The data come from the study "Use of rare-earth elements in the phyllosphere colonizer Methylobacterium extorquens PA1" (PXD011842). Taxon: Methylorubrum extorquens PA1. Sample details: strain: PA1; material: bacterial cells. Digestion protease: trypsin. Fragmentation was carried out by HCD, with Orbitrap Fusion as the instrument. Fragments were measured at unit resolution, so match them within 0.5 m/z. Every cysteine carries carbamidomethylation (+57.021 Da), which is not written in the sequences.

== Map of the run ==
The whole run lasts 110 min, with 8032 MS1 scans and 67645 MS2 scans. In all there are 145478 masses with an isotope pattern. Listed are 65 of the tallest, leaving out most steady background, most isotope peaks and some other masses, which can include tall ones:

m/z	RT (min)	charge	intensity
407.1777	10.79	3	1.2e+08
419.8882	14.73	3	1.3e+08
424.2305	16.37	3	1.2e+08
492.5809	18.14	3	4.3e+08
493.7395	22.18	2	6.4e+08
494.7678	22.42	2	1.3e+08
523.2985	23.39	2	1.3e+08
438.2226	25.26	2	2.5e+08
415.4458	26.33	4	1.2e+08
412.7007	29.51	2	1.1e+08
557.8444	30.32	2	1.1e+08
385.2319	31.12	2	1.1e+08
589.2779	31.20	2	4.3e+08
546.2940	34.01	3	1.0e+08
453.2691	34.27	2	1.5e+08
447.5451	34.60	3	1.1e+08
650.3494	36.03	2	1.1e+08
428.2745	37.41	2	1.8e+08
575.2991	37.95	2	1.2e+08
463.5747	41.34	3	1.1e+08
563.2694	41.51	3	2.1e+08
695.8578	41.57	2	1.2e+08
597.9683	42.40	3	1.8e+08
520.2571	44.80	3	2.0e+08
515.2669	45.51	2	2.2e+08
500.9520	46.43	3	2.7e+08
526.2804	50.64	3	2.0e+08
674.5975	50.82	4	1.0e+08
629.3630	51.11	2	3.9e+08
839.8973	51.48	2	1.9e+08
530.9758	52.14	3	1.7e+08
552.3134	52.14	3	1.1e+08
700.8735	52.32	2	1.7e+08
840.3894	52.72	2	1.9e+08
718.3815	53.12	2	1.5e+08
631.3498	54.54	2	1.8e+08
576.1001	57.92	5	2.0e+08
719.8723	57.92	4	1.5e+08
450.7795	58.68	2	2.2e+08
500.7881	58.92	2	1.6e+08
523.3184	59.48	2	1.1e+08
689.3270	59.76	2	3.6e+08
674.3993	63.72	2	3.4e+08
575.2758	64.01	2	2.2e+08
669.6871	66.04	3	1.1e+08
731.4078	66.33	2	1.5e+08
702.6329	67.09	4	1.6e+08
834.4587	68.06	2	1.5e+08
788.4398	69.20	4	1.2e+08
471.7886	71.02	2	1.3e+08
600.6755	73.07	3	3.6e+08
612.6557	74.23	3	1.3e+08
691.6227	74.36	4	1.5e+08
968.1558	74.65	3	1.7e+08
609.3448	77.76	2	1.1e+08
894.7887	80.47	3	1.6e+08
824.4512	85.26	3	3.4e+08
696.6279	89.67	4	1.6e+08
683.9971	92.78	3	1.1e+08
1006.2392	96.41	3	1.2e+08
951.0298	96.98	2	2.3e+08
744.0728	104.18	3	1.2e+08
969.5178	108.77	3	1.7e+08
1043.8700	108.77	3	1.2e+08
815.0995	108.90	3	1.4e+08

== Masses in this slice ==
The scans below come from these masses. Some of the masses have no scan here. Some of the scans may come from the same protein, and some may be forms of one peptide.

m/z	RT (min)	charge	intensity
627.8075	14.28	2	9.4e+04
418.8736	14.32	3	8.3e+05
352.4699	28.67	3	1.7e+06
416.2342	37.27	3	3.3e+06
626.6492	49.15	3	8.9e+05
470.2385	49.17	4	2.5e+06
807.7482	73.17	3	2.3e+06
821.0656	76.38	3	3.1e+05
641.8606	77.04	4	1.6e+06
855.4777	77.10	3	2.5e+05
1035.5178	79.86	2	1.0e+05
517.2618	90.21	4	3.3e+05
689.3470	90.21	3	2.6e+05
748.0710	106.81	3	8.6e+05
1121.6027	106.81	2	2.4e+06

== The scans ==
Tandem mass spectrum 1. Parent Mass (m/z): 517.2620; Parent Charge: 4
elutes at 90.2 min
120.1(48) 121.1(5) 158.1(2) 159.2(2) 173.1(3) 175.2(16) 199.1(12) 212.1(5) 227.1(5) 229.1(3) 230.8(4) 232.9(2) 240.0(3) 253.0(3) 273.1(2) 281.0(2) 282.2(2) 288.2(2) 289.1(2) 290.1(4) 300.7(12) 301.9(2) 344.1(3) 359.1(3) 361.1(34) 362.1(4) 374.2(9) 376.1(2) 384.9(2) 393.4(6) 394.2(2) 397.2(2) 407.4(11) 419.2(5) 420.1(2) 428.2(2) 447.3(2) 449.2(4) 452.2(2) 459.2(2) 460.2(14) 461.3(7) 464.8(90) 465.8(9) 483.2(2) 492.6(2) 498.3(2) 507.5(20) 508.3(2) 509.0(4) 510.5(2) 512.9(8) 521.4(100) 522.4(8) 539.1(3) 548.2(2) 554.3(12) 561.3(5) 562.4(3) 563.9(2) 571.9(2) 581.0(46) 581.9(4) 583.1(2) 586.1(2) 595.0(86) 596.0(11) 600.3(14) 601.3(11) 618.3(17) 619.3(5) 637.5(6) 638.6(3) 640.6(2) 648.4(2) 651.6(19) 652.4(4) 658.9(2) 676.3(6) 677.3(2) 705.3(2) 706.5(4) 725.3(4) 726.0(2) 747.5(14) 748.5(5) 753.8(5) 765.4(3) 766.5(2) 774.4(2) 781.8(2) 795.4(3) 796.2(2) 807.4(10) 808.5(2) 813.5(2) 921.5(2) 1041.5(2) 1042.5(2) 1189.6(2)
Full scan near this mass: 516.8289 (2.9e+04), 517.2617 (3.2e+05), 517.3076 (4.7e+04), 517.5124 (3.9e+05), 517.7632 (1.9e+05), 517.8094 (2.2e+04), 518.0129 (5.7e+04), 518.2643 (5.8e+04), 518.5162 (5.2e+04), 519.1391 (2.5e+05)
Peak assignments: 175.2 y1+ +R, 290.1 y2+ +D, 361.1 y3+ +A, 460.2 y4+ +V, 561.3 y5+ +T, 618.3 y6+ +G, 765.4 y7+ +F, 419.2 b3+ +RFD, 676.3 b5+ +AW, 813.5 b6+ +H, 407.4 b6++, 464.8 b7++ +D, 521.4 b8++ +L, 595.0 b9++ +F, 651.6 b10++ +I, 158.1 y1-NH3+, 273.1 y2-NH3+, 600.3 y6-H2O+, 747.5 y7-H2O+, 120.1 imm(F), 159.2 imm(W), 362.1 y3+ iso1, 420.1 b3+ iso1, 619.3 y6+ iso1, 677.3 b5+ iso1, 748.5 y7-H2O+ iso1
Peptide matches: {"RFDAWHDLFIFGTVADR": "99%"}
Source protein: Beta-ketoacyl-ACP synthase (KEC54_26085, A0AAX3WGY1, Methylorubrum extorquens)

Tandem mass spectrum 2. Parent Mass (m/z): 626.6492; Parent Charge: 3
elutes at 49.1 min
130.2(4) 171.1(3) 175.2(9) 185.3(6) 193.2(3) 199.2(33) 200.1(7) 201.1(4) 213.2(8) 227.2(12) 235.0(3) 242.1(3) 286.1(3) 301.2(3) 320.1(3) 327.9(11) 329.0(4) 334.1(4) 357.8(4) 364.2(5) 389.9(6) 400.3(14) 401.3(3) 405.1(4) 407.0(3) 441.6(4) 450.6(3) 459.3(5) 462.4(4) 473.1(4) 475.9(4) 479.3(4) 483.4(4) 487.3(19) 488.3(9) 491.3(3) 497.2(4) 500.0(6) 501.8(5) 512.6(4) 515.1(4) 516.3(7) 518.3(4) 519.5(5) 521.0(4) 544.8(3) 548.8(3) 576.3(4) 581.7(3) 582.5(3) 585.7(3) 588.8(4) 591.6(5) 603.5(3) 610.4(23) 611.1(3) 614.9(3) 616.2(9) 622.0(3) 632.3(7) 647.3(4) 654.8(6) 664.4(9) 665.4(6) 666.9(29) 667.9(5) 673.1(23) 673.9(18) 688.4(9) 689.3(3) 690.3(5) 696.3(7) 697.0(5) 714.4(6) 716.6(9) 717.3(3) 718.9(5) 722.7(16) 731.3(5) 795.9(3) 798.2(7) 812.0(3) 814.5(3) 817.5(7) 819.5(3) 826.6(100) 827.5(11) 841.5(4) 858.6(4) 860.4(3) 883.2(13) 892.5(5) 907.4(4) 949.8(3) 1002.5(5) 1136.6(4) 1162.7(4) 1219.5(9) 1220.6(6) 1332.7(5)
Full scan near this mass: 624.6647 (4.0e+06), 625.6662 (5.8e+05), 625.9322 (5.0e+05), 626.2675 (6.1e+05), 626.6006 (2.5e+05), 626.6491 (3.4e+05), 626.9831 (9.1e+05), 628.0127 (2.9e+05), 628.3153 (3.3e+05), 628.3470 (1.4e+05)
Peak assignments: 175.2 y1+ +R, 459.3 y3+ +FH, 516.3 y4+ +G, 688.4 y6+ +GD, 1002.5 y9+ +GEK, 501.8 y9++, 1219.5 y11+ +GC, 610.4 y11++, 1332.7 y12+ +L, 666.9 y12++, 826.6 y15++ +GYV, 883.2 y16++ +L, 227.2 b2+ +IL, 673.1 b13-H2O++, 199.2 a2+, 716.6 y13++ or b7+, 689.3 y6+ iso1, 1220.6 y11+ iso1
Peptide matches: {"ILGYVLGCGEKGDGFHR": "99%"}
Source protein: Beta-ketoacyl-ACP synthase (KEC54_26085, A0AAX3WGY1, Methylorubrum extorquens)

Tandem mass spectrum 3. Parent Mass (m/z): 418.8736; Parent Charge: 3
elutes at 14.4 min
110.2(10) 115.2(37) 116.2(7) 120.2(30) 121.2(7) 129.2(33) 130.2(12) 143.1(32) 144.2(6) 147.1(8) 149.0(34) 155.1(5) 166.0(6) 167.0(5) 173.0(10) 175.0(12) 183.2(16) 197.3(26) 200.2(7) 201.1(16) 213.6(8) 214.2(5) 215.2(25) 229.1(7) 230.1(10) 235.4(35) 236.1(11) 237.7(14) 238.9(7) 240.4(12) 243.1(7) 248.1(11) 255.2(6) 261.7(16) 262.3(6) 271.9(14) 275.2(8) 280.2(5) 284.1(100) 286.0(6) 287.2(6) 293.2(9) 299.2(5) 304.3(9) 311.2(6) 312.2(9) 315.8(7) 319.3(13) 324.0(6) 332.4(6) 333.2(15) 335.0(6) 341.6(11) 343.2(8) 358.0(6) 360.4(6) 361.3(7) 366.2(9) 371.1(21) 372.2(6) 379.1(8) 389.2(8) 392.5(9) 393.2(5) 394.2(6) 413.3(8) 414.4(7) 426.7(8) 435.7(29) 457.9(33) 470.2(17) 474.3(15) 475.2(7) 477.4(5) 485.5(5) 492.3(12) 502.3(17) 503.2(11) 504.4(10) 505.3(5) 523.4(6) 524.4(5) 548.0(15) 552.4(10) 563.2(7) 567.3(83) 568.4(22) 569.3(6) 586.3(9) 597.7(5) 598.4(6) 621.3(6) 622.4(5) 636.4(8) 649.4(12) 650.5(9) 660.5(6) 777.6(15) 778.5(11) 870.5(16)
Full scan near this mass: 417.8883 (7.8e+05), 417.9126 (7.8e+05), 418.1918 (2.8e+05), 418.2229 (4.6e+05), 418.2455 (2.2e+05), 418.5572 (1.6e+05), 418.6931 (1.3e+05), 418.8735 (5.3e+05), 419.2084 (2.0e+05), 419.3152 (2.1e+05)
Peak assignments: 175.0 y1+ +R, 333.2 y3+ +SA, 470.2 y4+ +H, 567.3 y5+ +P, 284.1 y5++, 341.6 y6++ +D, 392.5 y7++ +T, 870.5 y8+ +S, 435.7 y8++, 492.3 y9++ +L, 143.1 b2+ +AA, 287.2 b6++, 393.2 b8++ +DP, 229.1 y2-NH3+, 115.2 a2+, 110.2 imm(H), 568.4 y5+ iso1
Peptide matches: {"AAELSTDPHSAR": "99%"}
Source protein: a variant or close relative of Uncharacterized protein (BK022_16385, A0A1S1P3K7, Methylorubrum extorquens)

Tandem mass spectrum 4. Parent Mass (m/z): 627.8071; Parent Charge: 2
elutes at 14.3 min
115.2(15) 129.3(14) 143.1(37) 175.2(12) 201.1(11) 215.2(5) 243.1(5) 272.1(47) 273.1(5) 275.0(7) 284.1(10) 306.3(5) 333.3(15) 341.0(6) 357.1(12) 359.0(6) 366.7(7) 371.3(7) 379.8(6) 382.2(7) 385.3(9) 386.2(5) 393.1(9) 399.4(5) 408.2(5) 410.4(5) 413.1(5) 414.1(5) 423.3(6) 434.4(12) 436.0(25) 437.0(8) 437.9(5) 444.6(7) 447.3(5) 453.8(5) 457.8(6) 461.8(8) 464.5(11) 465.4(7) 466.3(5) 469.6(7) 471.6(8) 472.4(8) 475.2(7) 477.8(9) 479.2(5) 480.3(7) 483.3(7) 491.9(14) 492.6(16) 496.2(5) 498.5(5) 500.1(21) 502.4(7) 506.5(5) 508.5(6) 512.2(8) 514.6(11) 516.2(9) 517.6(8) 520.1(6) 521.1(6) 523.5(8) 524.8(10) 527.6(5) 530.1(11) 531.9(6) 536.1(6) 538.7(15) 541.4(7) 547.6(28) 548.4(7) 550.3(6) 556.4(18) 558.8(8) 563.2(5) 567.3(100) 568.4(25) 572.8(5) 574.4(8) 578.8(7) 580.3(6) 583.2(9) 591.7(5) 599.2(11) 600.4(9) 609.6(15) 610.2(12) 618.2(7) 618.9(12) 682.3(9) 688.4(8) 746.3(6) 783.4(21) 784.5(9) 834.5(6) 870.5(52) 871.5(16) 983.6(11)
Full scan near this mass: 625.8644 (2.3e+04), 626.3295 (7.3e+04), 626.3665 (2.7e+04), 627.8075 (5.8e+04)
Same neutral mass as scan 3, in a different charge state and at about the same time. Recurring here: scan 3's b2+, y1+, y3+, y5+, y8+ and y8++.
Peak assignments: 175.2 y1+ +R, 333.3 y3+ +SA, 567.3 y5+ +PH, 682.3 y6+ +D, 783.4 y7+ +T, 870.5 y8+ +S, 436.0 y8++, 983.6 y9+ +L, 143.1 b2+ +AA, 272.1 b3+ +E, 385.3 b4+ +L, 688.4 b7+ +STD, 550.3 y5-NH3+, 115.2 a2+, 618.9 precursor-H2O++, 568.4 y5+ iso1, 784.5 y7+ iso1, 871.5 y8+ iso1
Peptide matches: {"AAELSTDPHSAR": "99%"}
Source protein: a variant or close relative of Uncharacterized protein (BK022_16385, A0A1S1P3K7, Methylorubrum extorquens)

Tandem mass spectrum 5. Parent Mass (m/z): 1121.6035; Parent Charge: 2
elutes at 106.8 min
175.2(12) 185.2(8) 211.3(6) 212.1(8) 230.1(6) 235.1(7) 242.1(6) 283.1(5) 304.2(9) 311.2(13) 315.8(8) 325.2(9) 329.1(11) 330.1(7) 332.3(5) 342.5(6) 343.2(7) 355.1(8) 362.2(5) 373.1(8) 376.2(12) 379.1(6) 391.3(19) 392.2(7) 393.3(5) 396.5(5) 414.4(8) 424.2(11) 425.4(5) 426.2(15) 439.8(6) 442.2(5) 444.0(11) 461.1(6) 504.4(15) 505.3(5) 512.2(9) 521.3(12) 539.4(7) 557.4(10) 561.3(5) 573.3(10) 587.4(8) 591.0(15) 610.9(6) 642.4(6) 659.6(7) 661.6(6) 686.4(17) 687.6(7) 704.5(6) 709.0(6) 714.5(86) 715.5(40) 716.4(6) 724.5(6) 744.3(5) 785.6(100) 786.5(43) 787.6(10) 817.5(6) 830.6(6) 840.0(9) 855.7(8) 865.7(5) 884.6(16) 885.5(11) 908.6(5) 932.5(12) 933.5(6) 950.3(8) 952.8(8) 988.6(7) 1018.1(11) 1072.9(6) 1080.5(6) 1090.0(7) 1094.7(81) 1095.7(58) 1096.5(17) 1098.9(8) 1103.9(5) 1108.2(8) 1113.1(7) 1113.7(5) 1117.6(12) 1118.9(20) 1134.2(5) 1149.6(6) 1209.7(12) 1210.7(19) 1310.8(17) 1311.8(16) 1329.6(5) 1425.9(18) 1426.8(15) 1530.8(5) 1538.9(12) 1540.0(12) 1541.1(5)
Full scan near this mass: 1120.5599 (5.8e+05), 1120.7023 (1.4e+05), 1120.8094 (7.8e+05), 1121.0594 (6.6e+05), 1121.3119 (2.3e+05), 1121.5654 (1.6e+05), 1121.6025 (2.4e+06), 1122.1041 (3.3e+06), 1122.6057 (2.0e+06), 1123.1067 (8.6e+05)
Peak assignments: 175.2 y1+ +R, 304.2 y2+ +E, 391.3 y3+ +S, 504.4 y4+ +L, 714.5 y6+ +PL, 785.6 y7+ +A, 884.6 y8+ +V, 1094.7 y10+ +PL, 1209.7 y11+ +D, 1310.8 y12+ +T, 1425.9 y13+ +D, 1538.9 y14+ +L, 185.2 b2+ +IA, 242.1 b3+ +G, 343.2 b4+ +T, 557.4 b6+ +VD, 704.5 b7+ +F, 817.5 b8+ +L, 932.5 b9+ +D, 325.2 b4-H2O+, 424.2 b5-H2O+, 539.4 b6-H2O+, 686.4 b7-H2O+, 414.4 a5+, 392.2 y3+ iso1, 505.3 y4+ iso1, 715.5 y6+ iso1, 786.5 y7+ iso1, 885.5 y8+ iso1, 933.5 b9+ iso1, 1095.7 y10+ iso1, 1311.8 y12+ iso1, 1426.8 y13+ iso1, 1540.0 y14+ iso1
Peptide matches: {"IAGTVDFLDTDPLVAPLLSER": "99%"}
Source protein: Beta-ketoacyl-ACP synthase (KEC54_26085, A0AAX3WGY1, Methylorubrum extorquens)

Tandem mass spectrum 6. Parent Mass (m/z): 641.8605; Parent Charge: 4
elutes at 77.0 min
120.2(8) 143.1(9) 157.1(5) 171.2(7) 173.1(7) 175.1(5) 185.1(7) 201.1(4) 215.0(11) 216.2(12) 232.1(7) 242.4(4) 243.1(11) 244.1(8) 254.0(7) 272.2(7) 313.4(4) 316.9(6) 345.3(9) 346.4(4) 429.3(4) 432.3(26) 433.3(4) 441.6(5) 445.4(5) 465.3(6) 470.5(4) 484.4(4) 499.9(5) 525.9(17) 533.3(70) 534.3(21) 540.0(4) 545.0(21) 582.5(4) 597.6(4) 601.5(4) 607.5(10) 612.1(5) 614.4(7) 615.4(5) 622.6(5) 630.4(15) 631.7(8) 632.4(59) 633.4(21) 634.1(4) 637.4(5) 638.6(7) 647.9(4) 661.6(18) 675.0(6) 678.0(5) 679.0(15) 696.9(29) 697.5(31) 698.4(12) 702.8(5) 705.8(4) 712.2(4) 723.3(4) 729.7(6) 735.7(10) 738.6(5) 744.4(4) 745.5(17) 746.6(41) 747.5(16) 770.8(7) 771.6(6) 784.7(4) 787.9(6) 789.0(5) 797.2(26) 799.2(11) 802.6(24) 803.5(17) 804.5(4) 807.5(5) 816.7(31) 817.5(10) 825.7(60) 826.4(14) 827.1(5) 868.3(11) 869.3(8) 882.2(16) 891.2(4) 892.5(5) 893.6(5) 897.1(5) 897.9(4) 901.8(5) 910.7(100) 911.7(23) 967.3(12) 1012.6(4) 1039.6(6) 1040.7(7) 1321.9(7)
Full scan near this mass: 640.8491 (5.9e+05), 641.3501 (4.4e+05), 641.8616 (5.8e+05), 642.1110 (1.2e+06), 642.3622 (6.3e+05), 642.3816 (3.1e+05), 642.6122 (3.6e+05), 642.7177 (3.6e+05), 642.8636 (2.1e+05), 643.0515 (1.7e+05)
Peak assignments: 232.1 y2+ +GR, 345.3 y3+ +L, 432.3 y4+ +S, 533.3 y5+ +T, 632.4 y6+ +V, 745.5 y7+ +I, 802.6 y8+ +G, 622.6 y13++, 1012.6 b10+, 661.6 b13++ +PLV, 696.9 b14++ +A, 746.6 b15++ +V, 797.2 b16++ +T, 825.7 b17++ +G, 882.2 b18++ +L, 910.7 b19++ +G, 607.5 b19+++, 614.4 y6-H2O+, 816.7 b17-H2O++, 433.3 y4+ iso1, 534.3 y5+ iso1, 633.4 y6+ iso1
Peptide matches: {"SSSTHDALGRPLVAVTGLGIVTSLGR": "99%"}
Source protein: Beta-ketoacyl-ACP synthase (KEC54_26085, A0AAX3WGY1, Methylorubrum extorquens)

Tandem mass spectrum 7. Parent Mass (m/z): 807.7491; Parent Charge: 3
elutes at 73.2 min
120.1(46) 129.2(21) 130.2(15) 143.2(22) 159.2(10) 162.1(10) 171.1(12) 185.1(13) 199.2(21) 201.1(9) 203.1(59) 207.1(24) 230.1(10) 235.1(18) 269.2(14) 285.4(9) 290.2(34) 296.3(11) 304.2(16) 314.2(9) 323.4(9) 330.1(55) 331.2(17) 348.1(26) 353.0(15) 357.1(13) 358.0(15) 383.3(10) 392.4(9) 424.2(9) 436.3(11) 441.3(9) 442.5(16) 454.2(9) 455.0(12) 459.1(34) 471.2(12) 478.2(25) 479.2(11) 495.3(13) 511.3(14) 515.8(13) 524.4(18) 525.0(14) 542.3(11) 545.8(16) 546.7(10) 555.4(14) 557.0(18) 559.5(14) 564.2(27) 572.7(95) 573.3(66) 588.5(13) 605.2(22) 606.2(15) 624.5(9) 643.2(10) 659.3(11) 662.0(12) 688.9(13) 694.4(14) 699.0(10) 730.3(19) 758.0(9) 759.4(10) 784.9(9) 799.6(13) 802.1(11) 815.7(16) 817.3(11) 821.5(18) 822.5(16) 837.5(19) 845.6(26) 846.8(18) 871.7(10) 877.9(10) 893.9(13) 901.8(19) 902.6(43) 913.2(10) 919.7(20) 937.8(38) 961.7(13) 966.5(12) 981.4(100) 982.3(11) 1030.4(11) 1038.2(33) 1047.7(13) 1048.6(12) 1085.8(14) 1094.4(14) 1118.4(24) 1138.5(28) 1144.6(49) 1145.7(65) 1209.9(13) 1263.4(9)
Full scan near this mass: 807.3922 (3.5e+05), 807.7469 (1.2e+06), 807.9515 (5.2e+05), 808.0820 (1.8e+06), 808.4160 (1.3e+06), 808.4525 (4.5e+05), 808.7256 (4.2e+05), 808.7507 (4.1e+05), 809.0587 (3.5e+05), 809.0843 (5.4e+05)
Peak assignments: 478.2 y4+, 821.5 y8+, 1047.7 y10+ +PE, 1144.6 y11+ +P, 572.7 y11++, 845.6 y16++, 937.8 y18++ +AL, 981.4 y19++ +S, 235.1 b2+ +FS, 348.1 b3+ +L, 207.1 a2+, 1030.4 b10-H2O+ or y10-NH3+, 1094.4 y21++ or b21++, 120.1 imm(F)
Peptide matches: {"FSLLSALSTQNDPPEGASKPFSK": "99%"}
Source protein: Beta-ketoacyl-ACP synthase (KEC54_26085, A0AAX3WGY1, Methylorubrum extorquens)

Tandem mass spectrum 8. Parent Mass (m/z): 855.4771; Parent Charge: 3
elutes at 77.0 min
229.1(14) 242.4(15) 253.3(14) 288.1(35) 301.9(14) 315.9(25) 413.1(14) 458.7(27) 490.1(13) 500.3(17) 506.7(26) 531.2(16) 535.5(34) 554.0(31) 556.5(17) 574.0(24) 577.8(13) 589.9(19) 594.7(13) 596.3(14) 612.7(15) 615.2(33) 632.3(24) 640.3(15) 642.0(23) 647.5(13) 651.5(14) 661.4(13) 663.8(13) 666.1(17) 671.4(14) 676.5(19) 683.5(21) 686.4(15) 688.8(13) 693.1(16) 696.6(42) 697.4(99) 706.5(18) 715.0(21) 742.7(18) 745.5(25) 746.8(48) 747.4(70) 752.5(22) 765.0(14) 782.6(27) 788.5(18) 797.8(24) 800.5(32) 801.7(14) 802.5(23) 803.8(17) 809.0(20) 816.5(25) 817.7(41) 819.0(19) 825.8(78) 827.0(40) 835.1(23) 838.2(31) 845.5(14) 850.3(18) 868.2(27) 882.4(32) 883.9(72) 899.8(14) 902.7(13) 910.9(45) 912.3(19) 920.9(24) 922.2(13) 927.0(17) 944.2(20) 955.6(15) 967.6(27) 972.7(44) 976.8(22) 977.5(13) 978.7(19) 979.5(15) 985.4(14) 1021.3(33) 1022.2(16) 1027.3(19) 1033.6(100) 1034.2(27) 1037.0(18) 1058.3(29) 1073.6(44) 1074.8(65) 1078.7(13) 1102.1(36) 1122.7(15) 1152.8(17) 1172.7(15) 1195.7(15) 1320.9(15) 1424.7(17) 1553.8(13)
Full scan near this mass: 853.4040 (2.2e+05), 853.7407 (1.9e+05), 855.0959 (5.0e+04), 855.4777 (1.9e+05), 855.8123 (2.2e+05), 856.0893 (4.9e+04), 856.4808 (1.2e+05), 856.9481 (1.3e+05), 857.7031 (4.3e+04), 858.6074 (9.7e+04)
Same neutral mass as scan 6, in a different charge state and at about the same time. The peaks in common include scan 6's b14++, b15++, b17++, b18++, b19++, y6+, y7+ and y8+.
Peak assignments: 632.3 y6+, 745.5 y7+ +I, 802.5 y8+ +G, 972.7 y10+ +GL, 1073.6 y11+ +T, 1172.7 y12+ +V, 883.9 y18++, 1033.6 y21++ +DAL, 500.3 b5+, 615.2 b6+ +D, 686.4 b7+ +A, 661.4 b13++, 696.6 b14++ +A, 746.8 b15++ +V, 825.8 b17++ +TG, 882.4 b18++ +L, 910.9 b19++ +G, 955.6 y10-NH3+, 1195.7 y24++ or b25++
Peptide matches: {"SSSTHDALGRPLVAVTGLGIVTSLGR": "99%"}
Source protein: Beta-ketoacyl-ACP synthase (KEC54_26085, A0AAX3WGY1, Methylorubrum extorquens)

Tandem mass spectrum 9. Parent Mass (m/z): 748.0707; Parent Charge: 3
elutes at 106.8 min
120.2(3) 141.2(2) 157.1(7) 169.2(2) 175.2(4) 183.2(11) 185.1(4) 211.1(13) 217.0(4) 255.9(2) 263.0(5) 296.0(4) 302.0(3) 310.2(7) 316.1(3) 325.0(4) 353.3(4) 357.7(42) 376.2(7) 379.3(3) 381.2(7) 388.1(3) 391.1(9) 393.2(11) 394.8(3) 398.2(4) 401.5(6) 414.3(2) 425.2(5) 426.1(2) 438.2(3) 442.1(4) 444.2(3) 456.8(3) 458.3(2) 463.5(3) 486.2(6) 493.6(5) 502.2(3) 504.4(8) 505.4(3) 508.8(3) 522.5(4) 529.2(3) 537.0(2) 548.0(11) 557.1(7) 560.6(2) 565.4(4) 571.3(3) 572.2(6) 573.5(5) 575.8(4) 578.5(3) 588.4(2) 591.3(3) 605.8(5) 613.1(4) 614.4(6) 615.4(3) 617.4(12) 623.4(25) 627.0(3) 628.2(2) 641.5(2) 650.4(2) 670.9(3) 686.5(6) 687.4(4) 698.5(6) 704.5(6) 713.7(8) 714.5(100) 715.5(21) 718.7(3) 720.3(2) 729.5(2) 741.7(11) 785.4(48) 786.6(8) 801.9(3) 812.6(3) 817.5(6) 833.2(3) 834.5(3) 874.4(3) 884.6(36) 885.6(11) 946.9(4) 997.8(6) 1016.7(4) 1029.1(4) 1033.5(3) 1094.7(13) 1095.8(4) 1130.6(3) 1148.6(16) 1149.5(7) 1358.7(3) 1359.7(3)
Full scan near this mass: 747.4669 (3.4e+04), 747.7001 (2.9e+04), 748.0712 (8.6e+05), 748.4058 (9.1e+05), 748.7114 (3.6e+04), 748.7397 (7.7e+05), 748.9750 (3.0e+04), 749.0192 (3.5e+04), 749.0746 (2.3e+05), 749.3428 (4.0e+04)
Same neutral mass as scan 5, in a different charge state and at about the same time. Recurring here: scan 5's b8+, y1+, y3+, y4+, y6+, y7+, y8+ and y10+.
Peak assignments: 175.2 y1+ +R, 391.1 y3+ +SE, 504.4 y4+ +L, 617.4 y5+ +L, 714.5 y6+ +P, 357.7 y6++, 785.4 y7+ +A, 393.2 y7++, 884.6 y8+ +V, 997.8 y9+ +L, 1094.7 y10+ +P, 548.0 y10++, 713.7 y13++ +DTD, 817.5 b8+, 1033.5 b10+ +DT, 1148.6 b11+ +D, 623.4 b12++ +P, 1358.7 b13+ +L, 729.5 b14++ +V, 1130.6 b11-H2O+, 120.2 imm(F), 505.4 y4+ iso1, 715.5 y6+ iso1, 786.6 y7+ iso1, 885.6 y8+ iso1, 1095.8 y10+ iso1, 1149.5 b11+ iso1, 1359.7 b13+ iso1
Peptide matches: {"IAGTVDFLDTDPLVAPLLSER": "99%"}
Source protein: Beta-ketoacyl-ACP synthase (KEC54_26085, A0AAX3WGY1, Methylorubrum extorquens)

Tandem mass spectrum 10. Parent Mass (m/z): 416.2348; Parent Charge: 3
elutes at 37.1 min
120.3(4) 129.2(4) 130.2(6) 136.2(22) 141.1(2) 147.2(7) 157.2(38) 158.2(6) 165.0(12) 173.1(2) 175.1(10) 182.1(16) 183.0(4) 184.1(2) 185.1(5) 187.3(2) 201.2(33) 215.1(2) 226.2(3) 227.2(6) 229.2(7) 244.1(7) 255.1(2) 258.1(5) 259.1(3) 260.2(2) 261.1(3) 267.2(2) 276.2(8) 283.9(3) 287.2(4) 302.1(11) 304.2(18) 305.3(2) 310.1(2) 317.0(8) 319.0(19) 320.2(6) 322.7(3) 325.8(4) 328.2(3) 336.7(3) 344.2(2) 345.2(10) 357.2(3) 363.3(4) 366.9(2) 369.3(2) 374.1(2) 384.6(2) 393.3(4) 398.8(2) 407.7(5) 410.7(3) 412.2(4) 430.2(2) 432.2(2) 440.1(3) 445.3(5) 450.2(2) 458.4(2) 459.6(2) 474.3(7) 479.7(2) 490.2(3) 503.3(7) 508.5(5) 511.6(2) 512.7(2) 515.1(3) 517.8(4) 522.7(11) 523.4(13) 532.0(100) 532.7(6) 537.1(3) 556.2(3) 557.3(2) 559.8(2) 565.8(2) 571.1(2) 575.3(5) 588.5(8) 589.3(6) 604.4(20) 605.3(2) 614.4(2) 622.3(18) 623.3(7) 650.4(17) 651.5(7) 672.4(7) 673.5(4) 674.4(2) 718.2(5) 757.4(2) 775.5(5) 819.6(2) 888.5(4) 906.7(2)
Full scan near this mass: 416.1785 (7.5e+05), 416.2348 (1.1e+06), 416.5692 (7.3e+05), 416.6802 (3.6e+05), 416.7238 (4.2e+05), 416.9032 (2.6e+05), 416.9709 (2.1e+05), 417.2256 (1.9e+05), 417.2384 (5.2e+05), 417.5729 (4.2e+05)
Peak assignments: 175.1 y1+ +R, 345.2 y3+ +GL, 474.3 y4+ +E, 532.0 y9++, 185.1 b2+ +AI, 522.7 y9-H2O++, 157.2 a2+ or y1-H2O+
Peptide matches: {"AISRFPTEGLR": "99%"}
Source protein: Beta-ketoacyl-ACP synthase (KEC54_26085, A0AAX3WGY1, Methylorubrum extorquens)

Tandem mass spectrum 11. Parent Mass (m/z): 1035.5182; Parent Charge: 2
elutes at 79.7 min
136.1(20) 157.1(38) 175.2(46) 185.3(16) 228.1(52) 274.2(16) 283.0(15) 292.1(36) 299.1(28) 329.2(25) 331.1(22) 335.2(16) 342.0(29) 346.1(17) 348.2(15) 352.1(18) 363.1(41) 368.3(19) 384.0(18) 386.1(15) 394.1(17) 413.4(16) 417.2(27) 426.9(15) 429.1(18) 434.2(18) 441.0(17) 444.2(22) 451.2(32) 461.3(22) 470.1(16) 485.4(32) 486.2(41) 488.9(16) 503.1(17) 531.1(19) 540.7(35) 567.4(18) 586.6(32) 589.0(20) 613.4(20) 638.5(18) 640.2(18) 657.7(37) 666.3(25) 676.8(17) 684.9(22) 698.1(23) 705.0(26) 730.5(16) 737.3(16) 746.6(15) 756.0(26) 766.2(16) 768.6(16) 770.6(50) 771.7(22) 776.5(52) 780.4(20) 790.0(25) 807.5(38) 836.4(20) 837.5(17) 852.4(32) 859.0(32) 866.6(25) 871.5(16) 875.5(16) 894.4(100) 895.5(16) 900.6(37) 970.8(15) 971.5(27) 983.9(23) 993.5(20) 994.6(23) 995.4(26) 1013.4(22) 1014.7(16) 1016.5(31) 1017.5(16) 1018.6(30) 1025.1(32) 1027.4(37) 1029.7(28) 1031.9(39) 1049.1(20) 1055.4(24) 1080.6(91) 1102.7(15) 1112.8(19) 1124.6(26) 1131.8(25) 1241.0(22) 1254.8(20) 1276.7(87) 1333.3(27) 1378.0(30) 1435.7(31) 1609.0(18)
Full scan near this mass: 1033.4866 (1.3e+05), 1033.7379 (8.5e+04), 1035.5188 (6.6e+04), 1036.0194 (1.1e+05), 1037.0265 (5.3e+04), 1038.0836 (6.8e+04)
Peak assignments: 175.2 y1+ +R, 451.2 y3+ +YL, 780.4 y6+ +TID, 837.5 y7+ +G, 894.4 y8+ +G, 1080.6 y9+ +W, 1276.7 y11+ +PV, 157.1 b2+ +VG, 228.1 b3+ +A, 444.2 b5-H2O+, 434.2 a5+ or y3-NH3+, 1027.4 precursor-NH3++, 136.1 imm(Y), 895.5 y8+ iso1
Peptide matches: {"VGAYASSGTPVWGGTIDYLR": "99%"}
Source protein: ABC transporter permease (BK022_09145, A0A1S1P1R1, Methylorubrum extorquens)

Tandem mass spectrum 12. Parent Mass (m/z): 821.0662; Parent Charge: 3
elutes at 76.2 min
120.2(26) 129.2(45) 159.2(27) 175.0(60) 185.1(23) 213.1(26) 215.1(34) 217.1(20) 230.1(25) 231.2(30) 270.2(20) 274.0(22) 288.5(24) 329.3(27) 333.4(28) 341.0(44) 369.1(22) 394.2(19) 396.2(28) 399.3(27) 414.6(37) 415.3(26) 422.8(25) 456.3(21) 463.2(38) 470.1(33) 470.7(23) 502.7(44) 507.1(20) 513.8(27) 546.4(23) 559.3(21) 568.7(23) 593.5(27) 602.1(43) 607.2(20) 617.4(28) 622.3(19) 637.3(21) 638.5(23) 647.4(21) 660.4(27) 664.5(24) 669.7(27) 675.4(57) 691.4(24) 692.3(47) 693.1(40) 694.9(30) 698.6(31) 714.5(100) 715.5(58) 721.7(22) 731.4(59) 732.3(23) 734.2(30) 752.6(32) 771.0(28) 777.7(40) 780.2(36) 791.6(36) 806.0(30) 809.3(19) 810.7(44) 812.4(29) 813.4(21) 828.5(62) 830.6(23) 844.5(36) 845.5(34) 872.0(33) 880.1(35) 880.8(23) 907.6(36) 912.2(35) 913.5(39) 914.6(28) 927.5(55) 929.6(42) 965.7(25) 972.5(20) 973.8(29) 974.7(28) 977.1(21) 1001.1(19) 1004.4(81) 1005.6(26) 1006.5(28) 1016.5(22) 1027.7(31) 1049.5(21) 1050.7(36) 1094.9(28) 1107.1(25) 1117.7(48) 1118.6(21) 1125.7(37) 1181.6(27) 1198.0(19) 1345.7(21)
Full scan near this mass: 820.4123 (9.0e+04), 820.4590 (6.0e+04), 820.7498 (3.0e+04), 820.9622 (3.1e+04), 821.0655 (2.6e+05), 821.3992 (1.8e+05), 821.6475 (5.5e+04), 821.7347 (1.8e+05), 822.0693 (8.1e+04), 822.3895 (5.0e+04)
Peak assignments: 175.0 y1+ +R, 617.4 y5+, 714.5 y6+ +P, 828.5 y7+ +N, 927.5 y8+ +V, 660.4 b6+, 731.4 b7+ +A, 844.5 b8+ +L, 422.8 b8++, 1004.4 b9+ +C, 502.7 b9++, 559.3 b10++ +I, 638.5 b12++ +GT, 270.2 y2-H2O+, 456.3 b4-H2O+, 129.2 a1+, 715.5 y6+ iso1, 732.3 b7+ iso1, 1005.6 b9+ iso1
Peptide matches: {"RGEMDAALCIGTDGSVNPESLIR": "99%"}
Source protein: Beta-ketoacyl-ACP synthase (KEC54_26085, A0AAX3WGY1, Methylorubrum extorquens)

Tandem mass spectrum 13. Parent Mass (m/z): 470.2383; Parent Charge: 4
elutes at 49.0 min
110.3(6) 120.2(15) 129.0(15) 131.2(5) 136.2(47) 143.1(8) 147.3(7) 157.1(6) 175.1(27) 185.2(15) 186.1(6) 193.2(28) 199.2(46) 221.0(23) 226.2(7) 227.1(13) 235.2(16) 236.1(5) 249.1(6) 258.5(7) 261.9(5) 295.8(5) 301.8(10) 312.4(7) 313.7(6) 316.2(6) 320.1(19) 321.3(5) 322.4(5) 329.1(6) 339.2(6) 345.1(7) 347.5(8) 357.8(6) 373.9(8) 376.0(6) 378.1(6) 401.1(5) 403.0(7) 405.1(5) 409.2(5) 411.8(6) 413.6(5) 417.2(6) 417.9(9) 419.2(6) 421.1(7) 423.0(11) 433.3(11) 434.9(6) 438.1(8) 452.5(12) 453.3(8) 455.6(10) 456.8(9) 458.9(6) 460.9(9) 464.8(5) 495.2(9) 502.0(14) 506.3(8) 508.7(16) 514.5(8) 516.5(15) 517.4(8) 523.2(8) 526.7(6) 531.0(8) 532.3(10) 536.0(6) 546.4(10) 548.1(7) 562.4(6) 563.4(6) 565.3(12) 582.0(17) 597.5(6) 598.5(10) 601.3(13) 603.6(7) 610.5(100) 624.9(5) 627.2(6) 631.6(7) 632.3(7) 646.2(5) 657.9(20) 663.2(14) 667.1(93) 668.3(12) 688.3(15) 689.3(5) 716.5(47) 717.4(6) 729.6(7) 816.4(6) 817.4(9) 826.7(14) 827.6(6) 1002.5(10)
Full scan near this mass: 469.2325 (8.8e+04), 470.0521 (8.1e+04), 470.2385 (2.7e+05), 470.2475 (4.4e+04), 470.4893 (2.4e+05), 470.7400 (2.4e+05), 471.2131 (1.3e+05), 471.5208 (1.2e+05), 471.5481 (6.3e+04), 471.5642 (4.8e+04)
The same neutral mass as scan 2, at another charge and at about the same time. Shared peaks include scan 2's y1+, y4+, y6+, y9+, y9++, y11++, y12++ and y15++.
Peak assignments: 175.1 y1+ +R, 516.5 y4+ +GFH, 688.3 y6+ +GD, 816.4 y7+ +K, 1002.5 y9+ +GE, 502.0 y9++, 582.0 y10++ +C, 610.5 y11++ +G, 667.1 y12++ +L, 826.7 y15++ +GYV, 227.1 b2+ +IL, 546.4 b5+ +GYV, 199.2 a2+, 532.3 b10++ or y14+++, 716.5 y13++ or b7+, 120.2 imm(F), 136.2 imm(Y), 689.3 y6+ iso1
Peptide matches: {"ILGYVLGCGEKGDGFHR": "99%"}
Source protein: Beta-ketoacyl-ACP synthase (KEC54_26085, A0AAX3WGY1, Methylorubrum extorquens)

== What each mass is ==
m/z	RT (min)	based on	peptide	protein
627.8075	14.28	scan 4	AAELSTDPHSAR	a variant or close relative of Uncharacterized protein (A0A1S1P3K7)
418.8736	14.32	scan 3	AAELSTDPHSAR	a variant or close relative of Uncharacterized protein (A0A1S1P3K7)
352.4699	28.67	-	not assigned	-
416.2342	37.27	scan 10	AISRFPTEGLR	Beta-ketoacyl-ACP synthase (A0AAX3WGY1)
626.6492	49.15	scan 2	ILGYVLGCGEKGDGFHR	Beta-ketoacyl-ACP synthase (A0AAX3WGY1)
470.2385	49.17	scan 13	ILGYVLGCGEKGDGFHR	Beta-ketoacyl-ACP synthase (A0AAX3WGY1)
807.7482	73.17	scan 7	FSLLSALSTQNDPPEGASKPFSK	Beta-ketoacyl-ACP synthase (A0AAX3WGY1)
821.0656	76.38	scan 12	RGEMDAALCIGTDGSVNPESLIR	Beta-ketoacyl-ACP synthase (A0AAX3WGY1)
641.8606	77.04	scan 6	SSSTHDALGRPLVAVTGLGIVTSLGR	Beta-ketoacyl-ACP synthase (A0AAX3WGY1)
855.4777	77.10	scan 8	SSSTHDALGRPLVAVTGLGIVTSLGR	Beta-ketoacyl-ACP synthase (A0AAX3WGY1)
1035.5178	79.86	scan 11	VGAYASSGTPVWGGTIDYLR	ABC transporter permease (A0A1S1P1R1)
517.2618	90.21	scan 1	RFDAWHDLFIFGTVADR	Beta-ketoacyl-ACP synthase (A0AAX3WGY1)
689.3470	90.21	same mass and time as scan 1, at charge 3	RFDAWHDLFIFGTVADR	Beta-ketoacyl-ACP synthase (A0AAX3WGY1)
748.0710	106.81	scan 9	IAGTVDFLDTDPLVAPLLSER	Beta-ketoacyl-ACP synthase (A0AAX3WGY1)
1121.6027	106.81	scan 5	IAGTVDFLDTDPLVAPLLSER	Beta-ketoacyl-ACP synthase (A0AAX3WGY1)

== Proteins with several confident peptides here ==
- Scans 1, 2, 5, 6, 7, 8, 9, 10, 12 and 13: 7 peptides of Beta-ketoacyl-ACP synthase (KEC54_26085, A0AAX3WGY1, Methylorubrum extorquens). These scans cover residues 6-31, 49-59, 62-82, 145-161, 195-240 and 269-285 of its 428 residues.